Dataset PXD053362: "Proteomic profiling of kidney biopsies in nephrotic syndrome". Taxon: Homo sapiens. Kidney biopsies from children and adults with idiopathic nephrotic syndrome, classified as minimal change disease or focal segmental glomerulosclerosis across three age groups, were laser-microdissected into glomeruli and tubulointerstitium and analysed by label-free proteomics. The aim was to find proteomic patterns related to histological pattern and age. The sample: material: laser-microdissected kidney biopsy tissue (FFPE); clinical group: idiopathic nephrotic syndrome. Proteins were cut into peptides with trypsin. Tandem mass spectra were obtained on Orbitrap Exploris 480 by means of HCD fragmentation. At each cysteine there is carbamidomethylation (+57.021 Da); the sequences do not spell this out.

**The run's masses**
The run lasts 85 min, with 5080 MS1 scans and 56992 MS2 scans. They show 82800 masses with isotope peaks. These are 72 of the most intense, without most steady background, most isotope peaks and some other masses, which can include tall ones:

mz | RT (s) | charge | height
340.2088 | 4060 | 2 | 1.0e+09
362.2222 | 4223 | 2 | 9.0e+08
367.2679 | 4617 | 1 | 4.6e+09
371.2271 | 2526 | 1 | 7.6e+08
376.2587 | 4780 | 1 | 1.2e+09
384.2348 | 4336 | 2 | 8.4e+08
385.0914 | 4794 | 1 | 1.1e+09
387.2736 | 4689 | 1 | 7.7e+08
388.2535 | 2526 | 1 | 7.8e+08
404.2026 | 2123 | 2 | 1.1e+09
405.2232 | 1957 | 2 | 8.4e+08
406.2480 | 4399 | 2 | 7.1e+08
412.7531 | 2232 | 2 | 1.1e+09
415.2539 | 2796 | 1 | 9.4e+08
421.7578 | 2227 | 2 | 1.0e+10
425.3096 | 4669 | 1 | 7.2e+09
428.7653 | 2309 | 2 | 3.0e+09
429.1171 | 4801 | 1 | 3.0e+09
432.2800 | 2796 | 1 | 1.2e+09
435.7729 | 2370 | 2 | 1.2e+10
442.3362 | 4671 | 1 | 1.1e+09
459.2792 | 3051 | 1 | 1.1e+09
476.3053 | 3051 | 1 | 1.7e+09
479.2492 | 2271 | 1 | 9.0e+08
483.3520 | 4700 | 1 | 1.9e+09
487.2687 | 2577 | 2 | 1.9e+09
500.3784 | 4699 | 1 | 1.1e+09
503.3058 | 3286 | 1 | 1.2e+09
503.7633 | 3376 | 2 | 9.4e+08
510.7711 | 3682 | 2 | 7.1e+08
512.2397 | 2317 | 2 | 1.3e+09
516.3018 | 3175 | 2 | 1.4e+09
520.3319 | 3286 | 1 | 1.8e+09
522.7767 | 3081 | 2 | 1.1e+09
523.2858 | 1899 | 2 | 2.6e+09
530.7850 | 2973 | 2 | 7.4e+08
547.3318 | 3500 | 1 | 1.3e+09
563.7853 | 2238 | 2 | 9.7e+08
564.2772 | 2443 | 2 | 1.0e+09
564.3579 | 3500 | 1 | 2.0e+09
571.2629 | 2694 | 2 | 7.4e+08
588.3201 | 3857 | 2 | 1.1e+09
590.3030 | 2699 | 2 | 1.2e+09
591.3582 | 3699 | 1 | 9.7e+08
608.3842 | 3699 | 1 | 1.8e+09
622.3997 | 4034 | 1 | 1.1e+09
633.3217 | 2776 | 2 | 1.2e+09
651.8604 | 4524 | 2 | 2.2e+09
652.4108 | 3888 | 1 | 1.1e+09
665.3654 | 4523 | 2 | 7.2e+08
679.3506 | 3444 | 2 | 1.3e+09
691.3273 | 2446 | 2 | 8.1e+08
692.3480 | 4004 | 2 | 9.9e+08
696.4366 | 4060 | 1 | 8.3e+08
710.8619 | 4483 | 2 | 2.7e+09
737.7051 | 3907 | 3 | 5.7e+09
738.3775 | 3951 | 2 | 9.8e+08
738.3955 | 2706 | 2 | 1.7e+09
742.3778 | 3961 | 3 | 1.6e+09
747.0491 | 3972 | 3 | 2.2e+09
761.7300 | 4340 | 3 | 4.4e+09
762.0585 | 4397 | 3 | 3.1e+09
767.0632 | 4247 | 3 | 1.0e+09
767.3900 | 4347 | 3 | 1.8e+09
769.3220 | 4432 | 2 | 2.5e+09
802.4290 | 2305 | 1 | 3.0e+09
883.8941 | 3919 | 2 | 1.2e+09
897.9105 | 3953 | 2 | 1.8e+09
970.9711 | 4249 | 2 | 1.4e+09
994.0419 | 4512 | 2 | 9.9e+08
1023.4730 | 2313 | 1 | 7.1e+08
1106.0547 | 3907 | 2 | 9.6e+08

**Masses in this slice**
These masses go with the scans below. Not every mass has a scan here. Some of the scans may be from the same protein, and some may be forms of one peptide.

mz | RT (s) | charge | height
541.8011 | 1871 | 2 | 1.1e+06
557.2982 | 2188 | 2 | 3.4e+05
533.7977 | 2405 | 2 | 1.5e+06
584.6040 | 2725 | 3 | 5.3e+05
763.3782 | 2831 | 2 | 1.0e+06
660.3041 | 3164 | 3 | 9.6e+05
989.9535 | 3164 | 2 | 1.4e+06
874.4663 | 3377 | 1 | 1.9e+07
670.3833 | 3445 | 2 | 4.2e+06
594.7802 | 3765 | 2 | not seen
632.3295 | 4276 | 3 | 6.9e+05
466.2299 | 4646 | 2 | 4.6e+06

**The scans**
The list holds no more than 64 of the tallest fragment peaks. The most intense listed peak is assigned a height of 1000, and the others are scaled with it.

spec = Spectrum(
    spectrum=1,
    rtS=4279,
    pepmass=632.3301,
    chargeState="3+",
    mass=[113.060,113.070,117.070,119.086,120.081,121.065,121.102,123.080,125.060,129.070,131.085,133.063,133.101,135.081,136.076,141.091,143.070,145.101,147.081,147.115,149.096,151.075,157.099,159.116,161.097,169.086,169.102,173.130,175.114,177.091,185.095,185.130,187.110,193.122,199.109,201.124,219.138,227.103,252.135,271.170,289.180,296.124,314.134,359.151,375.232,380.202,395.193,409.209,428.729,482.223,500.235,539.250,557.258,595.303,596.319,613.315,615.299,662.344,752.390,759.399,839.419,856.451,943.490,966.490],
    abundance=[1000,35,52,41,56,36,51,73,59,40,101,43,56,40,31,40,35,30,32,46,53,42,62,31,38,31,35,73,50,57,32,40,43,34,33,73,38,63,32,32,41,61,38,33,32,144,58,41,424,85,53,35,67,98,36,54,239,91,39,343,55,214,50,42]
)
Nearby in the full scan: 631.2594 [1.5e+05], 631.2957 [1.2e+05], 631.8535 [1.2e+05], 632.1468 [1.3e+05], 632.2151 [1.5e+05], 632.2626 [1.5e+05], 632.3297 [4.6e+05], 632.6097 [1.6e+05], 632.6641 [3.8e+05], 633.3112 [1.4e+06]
Interpreted peaks: [(375.232, "y3 +VTR"), (662.344, "y6 +GTE"), (759.399, "y7 +P"), (380.202, "y7²⁺"), (856.451, "y8 +P"), (428.729, "y8²⁺"), (943.490, "y9 +S"), (314.134, "b3 +DPT"), (500.235, "b5 +VS"), (613.315, "b6 +I"), (839.419, "b8 +PE"), (296.124, "b3-H2O"), (395.193, "b4-H2O"), (482.223, "b5-H2O"), (595.303, "b6-H2O"), (185.095, "a2"), (252.135, "internal PPG")]
Best candidate: DPTVSIPELSPPGTEVTR
Estimated confidence: near certain, 99%
Could also be: -
Protein: Cadherin-16 (CDH16, O75309)

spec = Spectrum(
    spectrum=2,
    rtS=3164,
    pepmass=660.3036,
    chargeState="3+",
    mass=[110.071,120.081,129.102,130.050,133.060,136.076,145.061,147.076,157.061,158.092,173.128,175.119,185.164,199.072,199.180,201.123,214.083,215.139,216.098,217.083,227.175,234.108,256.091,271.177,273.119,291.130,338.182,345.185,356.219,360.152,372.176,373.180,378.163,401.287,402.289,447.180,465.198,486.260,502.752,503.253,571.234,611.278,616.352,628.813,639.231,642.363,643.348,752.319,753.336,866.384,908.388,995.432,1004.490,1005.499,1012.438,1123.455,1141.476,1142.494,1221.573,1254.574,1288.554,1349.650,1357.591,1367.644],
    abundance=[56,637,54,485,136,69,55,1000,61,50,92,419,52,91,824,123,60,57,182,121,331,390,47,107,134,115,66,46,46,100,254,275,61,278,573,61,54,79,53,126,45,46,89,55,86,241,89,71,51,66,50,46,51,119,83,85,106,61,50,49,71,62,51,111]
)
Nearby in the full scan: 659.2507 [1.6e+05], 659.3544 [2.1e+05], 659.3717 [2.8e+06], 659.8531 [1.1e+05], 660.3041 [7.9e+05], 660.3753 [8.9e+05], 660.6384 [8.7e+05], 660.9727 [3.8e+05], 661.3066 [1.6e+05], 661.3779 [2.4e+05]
Interpreted peaks: [(147.076, "y1 +Q"), (234.108, "y2 +S"), (291.130, "y3 +G"), (378.163, "y4 +S"), (465.198, "y5 +S"), (227.175, "b2 +LL"), (356.219, "b3 +E"), (1367.644, "b13"), (130.050, "y1-NH3"), (216.098, "y2-H2O"), (217.083, "y2-NH3"), (273.119, "y3-H2O"), (360.152, "y4-H2O"), (447.180, "y5-H2O"), (1221.573, "b12-H2O"), (1349.650, "b13-H2O"), (199.180, "a2"), (145.061, "internal SG"), (173.128, "internal LS-CO"), (201.123, "internal LS"), (338.182, "internal HLS"), (110.071, "imm. H"), (120.081, "imm. F")]
Best candidate: LLEGEDAHLSSSQFSSGSQ
Estimated confidence: very likely, 90%
Could also be: -
Protein: Keratin, type I cytoskeletal 14 (KRT14, P02533) (or a close relative), a common contaminant

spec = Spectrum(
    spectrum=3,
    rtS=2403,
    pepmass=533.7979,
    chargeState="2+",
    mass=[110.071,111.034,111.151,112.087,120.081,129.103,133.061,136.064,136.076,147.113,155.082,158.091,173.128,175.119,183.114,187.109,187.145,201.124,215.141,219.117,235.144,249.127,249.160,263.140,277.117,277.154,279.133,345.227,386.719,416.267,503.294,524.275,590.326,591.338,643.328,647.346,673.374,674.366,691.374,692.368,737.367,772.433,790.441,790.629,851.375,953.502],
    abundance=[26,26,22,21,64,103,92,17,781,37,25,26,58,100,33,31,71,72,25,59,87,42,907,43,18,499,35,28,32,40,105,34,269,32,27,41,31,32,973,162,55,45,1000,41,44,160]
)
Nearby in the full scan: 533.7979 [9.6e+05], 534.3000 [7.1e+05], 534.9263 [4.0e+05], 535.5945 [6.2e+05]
Interpreted peaks: [(175.119, "y1 +R"), (345.227, "y3 +GI"), (416.267, "y4 +A"), (503.294, "y5 +S"), (590.326, "y6 +S"), (691.374, "y7 +T"), (790.441, "y8 +V"), (953.502, "y9 +Y"), (277.154, "b2 +LY"), (158.091, "y1-NH3"), (772.433, "y8-H2O"), (386.719, "y8-H2O²⁺"), (249.160, "a2"), (173.128, "internal VT-CO"), (183.114, "internal VT-H2O"), (201.124, "internal VT"), (235.144, "internal YV-CO"), (263.140, "internal YV"), (112.087, "imm. R-NH3"), (136.076, "imm. Y")]
Best candidate: LYVTSSAGIR
Estimated confidence: near certain, 99%
Could also be: -
Protein: Dipeptidase 1 (DPEP1, P16444)

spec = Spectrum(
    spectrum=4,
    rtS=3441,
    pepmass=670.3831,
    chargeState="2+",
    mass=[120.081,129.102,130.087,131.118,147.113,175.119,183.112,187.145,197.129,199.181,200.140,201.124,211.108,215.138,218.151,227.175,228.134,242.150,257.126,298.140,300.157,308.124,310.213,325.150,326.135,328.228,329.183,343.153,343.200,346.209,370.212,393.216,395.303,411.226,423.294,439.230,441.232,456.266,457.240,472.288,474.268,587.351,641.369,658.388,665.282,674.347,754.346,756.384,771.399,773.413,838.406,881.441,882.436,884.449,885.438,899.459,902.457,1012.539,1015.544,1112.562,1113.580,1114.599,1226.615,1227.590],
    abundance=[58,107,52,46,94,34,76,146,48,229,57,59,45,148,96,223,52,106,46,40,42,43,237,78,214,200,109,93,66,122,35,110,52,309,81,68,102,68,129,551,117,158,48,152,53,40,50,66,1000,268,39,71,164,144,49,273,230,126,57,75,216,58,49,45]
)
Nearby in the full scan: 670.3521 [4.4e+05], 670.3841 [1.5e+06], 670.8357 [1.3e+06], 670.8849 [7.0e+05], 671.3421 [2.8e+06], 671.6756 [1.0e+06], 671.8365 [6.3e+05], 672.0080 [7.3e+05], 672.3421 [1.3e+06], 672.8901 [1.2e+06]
Interpreted peaks: [(175.119, "y1 +R"), (472.288, "y4 +PIS"), (674.347, "y6 +SD"), (771.399, "y7 +P"), (899.459, "y8 +Q"), (1012.539, "y9 +I"), (1113.580, "y10 +T"), (227.175, "b2 +LL"), (881.441, "y8-H2O"), (882.436, "y8-NH3"), (441.232, "y8-H2O²⁺"), (310.213, "b3-H2O"), (423.294, "b4-H2O"), (199.181, "a2"), (183.112, "internal IS-H2O"), (187.145, "internal LT-CO"), (197.129, "internal LT-H2O"), (201.124, "internal IS"), (215.138, "internal LT"), (242.150, "internal IQ"), (343.200, "internal TIQ")]
Best candidate: LLTIQPSDPISR
Estimated confidence: near certain, 99%
Could also be: -
Protein: Cadherin-16 (CDH16, O75309)

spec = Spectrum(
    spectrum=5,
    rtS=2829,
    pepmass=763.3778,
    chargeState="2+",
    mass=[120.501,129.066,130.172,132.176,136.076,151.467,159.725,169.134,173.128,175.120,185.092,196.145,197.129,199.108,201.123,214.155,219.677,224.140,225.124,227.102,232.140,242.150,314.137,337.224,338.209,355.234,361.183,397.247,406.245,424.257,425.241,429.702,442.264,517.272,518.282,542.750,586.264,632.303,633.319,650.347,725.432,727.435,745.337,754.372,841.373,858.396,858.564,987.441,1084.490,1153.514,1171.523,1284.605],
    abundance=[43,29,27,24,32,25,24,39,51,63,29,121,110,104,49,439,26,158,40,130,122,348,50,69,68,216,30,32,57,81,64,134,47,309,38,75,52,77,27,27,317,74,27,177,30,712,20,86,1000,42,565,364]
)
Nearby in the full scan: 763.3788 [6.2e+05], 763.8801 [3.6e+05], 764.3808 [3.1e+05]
Interpreted peaks: [(175.120, "y1 +R"), (232.140, "y2 +G"), (361.183, "y3 +E"), (517.272, "y5 +GV"), (632.303, "y6 +D"), (858.396, "y8 +PE"), (429.702, "y8²⁺"), (987.441, "y9 +E"), (1084.490, "y10 +P"), (542.750, "y10²⁺"), (1171.523, "y11 +S"), (586.264, "y11²⁺"), (1284.605, "y12 +L"), (242.150, "b2 +QL"), (355.234, "b3 +L"), (442.264, "b4 +S"), (841.373, "y8-NH3"), (1153.514, "y11-H2O"), (224.140, "b2-H2O"), (225.124, "b2-NH3"), (337.224, "b3-H2O"), (338.209, "b3-NH3"), (424.257, "b4-H2O"), (425.241, "b4-NH3"), (650.347, "b6-H2O"), (214.155, "a2"), (754.372, "parent-H2O²⁺"), (173.128, "internal LS-CO"), (185.092, "internal SP"), (199.108, "internal PE-CO"), (201.123, "internal LS"), (227.102, "internal PE"), (314.137, "internal SPE")]
Best candidate: QLLSPEPEDGVEGR
Estimated confidence: near certain, 99%
Could also be: -
Protein: Cadherin-16 (CDH16, O75309)

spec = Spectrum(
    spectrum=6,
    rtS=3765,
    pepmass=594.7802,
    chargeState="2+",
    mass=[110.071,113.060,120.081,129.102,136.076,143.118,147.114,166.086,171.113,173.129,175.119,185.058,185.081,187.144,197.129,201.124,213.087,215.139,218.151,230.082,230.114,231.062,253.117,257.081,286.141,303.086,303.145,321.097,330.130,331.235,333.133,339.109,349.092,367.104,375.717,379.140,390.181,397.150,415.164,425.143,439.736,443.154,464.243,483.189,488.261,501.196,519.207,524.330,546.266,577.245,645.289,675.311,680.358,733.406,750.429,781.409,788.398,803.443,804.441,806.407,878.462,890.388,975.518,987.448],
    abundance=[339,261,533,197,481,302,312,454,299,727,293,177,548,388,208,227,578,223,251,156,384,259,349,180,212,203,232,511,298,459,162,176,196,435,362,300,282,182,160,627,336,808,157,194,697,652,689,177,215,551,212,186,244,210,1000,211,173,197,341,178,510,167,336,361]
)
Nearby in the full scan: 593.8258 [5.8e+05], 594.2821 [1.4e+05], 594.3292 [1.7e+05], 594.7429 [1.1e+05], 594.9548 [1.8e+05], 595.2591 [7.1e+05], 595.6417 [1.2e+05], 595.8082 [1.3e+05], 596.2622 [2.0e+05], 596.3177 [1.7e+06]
Interpreted peaks: [(166.086, "y1 +F"), (303.145, "y2 +H"), (390.181, "y3 +S"), (546.266, "y5 +GV"), (675.311, "y6 +E"), (788.398, "y7 +L"), (231.062, "b2 +DD"), (330.130, "b3 +V"), (110.071, "imm. H"), (120.081, "imm. F")]
Best candidate: DDVALEGVSHF
Estimated confidence: very likely, 90%
Could also be: -
Protein: Ferritin light chain (FTL, P02792)

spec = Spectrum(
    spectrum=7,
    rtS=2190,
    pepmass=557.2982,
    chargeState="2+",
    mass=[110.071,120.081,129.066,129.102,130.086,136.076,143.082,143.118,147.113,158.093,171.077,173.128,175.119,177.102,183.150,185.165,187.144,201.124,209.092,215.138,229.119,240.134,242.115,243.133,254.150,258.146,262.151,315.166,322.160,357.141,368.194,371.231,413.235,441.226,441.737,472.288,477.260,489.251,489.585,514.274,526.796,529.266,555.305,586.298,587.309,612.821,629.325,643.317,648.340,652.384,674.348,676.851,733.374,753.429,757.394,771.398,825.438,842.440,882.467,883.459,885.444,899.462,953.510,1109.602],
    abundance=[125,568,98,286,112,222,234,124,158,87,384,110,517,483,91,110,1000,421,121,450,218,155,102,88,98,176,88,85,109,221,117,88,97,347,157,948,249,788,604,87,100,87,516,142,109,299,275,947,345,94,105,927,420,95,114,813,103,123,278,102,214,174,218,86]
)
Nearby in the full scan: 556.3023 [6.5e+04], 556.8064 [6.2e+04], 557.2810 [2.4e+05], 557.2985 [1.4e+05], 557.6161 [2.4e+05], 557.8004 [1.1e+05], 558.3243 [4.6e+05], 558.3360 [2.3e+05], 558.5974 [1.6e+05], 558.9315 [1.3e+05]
Relative to scan 4, this peptide measures about 226.17 Da lighter. Recurring here: scan 4's y1, y4, y6, y7 and y8.
Interpreted peaks: [(175.119, "y1 +R"), (262.151, "y2 +S"), (472.288, "y4 +PI"), (587.309, "y5 +D"), (674.348, "y6 +S"), (771.398, "y7 +P"), (899.462, "y8 +Q"), (215.138, "b2 +TI"), (158.093, "y1-NH3"), (441.226, "y8-H2O²⁺"), (187.144, "a2")]
Best candidate: TIQPSDPISR
Estimated confidence: near certain, 99%
Could also be: -
Protein: Cadherin-16 (CDH16, O75309)

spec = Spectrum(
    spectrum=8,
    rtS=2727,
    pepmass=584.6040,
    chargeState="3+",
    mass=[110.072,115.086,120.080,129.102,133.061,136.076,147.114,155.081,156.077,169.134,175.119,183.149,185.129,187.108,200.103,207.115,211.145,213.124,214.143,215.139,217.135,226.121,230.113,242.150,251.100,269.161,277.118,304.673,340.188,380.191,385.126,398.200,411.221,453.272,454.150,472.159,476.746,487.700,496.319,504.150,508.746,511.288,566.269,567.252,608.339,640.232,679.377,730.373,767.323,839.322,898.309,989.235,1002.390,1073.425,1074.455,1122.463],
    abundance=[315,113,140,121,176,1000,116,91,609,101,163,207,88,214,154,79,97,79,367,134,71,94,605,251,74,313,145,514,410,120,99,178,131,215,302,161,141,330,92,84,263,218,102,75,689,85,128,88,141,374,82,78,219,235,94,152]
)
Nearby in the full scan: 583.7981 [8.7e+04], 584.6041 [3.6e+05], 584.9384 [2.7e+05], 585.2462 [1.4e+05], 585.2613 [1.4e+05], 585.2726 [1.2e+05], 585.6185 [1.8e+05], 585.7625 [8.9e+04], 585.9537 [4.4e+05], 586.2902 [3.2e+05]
Interpreted peaks: [(156.077, "y1 +H"), (269.161, "y2 +L"), (398.200, "y3 +E"), (511.288, "y4 +L"), (608.339, "y5 +P"), (304.673, "y5²⁺"), (679.377, "y6 +A"), (340.188, "y6²⁺"), (200.103, "b2 +AQ"), (839.322, "b8"), (1002.390, "b9 +Y"), (1073.425, "b10 +A"), (380.191, "y3-H2O"), (183.149, "internal PL-CO"), (211.145, "internal PL"), (411.221, "internal APLE"), (453.272, "internal PLEL"), (110.072, "imm. H"), (136.076, "imm. Y")]
Best candidate: AQNSHGEDYAAPLELH
Estimated confidence: near certain, 99%
Could also be: -
Protein: Cadherin-16 (CDH16, O75309)

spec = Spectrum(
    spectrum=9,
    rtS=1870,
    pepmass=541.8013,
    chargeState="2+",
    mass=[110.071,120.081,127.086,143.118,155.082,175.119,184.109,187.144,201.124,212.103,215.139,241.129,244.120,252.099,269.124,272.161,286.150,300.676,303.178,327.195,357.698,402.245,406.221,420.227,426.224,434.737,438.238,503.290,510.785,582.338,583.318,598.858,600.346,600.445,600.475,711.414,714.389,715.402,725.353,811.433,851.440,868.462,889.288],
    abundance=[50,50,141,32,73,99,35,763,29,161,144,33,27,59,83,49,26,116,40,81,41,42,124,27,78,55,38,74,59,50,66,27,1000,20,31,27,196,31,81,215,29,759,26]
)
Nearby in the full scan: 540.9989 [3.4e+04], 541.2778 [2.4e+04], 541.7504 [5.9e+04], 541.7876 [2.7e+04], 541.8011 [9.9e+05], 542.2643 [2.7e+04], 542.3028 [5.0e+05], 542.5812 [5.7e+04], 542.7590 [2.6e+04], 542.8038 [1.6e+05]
Interpreted peaks: [(175.119, "y1 +R"), (303.178, "y2 +Q"), (402.245, "y3 +V"), (503.290, "y4 +T"), (600.346, "y5 +P"), (300.676, "y5²⁺"), (714.389, "y6 +N"), (357.698, "y6²⁺"), (811.433, "y7 +P"), (406.221, "y7²⁺"), (868.462, "y8 +G"), (434.737, "y8²⁺"), (215.139, "b2 +TL"), (272.161, "b3 +G"), (286.150, "y2-NH3"), (582.338, "y5-H2O"), (583.318, "y5-NH3"), (851.440, "y8-NH3"), (426.224, "y8-NH3²⁺"), (187.144, "a2"), (127.086, "internal GP-CO"), (155.082, "internal GP"), (184.109, "internal PN-CO"), (201.124, "internal TV"), (212.103, "internal PN"), (269.124, "internal GPN")]
Best candidate: TLGPNPTVQR
Estimated confidence: near certain, 99%
Could also be: -
Protein: Cadherin-16 (CDH16, O75309)

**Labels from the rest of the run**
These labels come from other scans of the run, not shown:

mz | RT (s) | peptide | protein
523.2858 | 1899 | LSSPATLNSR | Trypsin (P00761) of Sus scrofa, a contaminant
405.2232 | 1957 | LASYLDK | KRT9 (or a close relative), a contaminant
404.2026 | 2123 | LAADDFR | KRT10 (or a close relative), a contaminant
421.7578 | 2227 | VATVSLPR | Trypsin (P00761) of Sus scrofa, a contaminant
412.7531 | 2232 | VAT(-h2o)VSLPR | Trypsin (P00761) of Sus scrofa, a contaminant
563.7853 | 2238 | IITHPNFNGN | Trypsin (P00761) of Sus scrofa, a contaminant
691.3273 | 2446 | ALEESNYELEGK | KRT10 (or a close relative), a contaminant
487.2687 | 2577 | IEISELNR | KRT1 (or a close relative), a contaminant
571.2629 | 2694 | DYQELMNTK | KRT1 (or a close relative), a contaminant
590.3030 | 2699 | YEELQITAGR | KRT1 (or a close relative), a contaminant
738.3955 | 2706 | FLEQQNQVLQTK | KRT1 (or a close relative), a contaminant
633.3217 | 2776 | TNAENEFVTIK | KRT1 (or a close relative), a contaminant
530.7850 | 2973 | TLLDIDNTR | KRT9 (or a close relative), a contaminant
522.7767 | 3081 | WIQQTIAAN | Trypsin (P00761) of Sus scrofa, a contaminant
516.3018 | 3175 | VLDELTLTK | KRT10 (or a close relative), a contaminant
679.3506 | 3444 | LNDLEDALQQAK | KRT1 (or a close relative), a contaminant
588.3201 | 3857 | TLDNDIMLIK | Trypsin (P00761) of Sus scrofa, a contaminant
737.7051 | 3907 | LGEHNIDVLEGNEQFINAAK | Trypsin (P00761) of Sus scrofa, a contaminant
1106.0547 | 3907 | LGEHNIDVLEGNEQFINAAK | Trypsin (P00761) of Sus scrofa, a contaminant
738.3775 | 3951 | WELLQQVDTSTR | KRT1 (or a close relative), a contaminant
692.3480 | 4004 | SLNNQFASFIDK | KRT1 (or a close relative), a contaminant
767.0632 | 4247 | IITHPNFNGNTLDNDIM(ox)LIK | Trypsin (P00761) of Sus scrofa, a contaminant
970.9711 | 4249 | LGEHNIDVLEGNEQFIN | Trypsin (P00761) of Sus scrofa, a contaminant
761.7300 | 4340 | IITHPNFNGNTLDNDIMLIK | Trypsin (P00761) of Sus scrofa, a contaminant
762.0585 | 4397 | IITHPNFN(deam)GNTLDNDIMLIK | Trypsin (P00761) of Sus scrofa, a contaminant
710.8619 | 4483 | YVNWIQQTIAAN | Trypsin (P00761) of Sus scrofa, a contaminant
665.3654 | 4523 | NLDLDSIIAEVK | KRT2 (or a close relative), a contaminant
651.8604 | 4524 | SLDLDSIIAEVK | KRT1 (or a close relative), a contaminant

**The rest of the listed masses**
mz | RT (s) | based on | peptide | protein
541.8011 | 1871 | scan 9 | TLGPNPTVQR | CDH16
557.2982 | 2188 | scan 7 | TIQPSDPISR | CDH16
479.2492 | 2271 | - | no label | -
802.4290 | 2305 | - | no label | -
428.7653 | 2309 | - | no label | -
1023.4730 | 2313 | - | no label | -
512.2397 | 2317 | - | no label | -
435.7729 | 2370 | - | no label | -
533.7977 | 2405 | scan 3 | LYVTSSAGIR | DPEP1
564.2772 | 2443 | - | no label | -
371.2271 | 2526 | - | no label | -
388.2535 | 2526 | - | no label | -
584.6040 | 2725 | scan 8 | AQNSHGEDYAAPLELH | CDH16
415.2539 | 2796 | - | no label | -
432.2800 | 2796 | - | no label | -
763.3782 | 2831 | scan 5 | QLLSPEPEDGVEGR | CDH16
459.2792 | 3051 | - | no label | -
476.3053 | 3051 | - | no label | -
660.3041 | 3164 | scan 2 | LLEGEDAHLSSSQFSSGSQ | KRT14 (or a close relative), a contaminant
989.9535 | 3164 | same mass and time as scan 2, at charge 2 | LLEGEDAHLSSSQFSSGSQ | KRT14 (or a close relative), a contaminant
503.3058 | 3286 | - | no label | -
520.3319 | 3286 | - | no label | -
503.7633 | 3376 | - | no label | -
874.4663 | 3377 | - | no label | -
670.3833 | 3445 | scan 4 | LLTIQPSDPISR | CDH16
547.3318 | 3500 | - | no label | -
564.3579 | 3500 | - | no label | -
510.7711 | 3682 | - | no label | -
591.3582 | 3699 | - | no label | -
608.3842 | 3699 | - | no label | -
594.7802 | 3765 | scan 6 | DDVALEGVSHF | FTL
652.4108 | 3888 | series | probably a PEG-type polymer or detergent, one of a series with steps of C2H4O | -
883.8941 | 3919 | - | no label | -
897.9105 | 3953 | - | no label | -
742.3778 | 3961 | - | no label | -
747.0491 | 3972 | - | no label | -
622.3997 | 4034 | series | probably a PEG-type polymer or detergent, one of a series with steps of C2H4O | -
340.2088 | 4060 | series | probably a PEG-type polymer or detergent, one of a series with steps of C2H4O | -
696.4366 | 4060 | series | probably a PEG-type polymer or detergent, one of a series with steps of C2H4O | -
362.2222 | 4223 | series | probably a PEG-type polymer or detergent, one of a series with steps of C2H4O | -
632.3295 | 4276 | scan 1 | DPTVSIPELSPPGTEVTR | CDH16
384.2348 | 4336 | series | probably a PEG-type polymer or detergent, one of a series with steps of C2H4O | -
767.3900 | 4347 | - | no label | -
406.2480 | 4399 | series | probably a PEG-type polymer or detergent, one of a series with steps of C2H4O | -
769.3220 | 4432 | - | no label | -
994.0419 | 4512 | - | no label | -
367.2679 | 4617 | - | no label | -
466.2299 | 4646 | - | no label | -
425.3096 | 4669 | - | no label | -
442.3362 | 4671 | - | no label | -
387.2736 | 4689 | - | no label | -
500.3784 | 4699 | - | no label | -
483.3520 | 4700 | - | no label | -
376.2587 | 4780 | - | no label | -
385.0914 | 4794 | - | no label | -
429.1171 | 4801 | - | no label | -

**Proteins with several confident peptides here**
- Scans 1, 4, 5, 7, 8 and 9: 6 peptides of Cadherin-16 (CDH16, O75309). These scans cover residues 308-323, 340-357, 376-389, 583-594 and 705-714 of its 829 residues.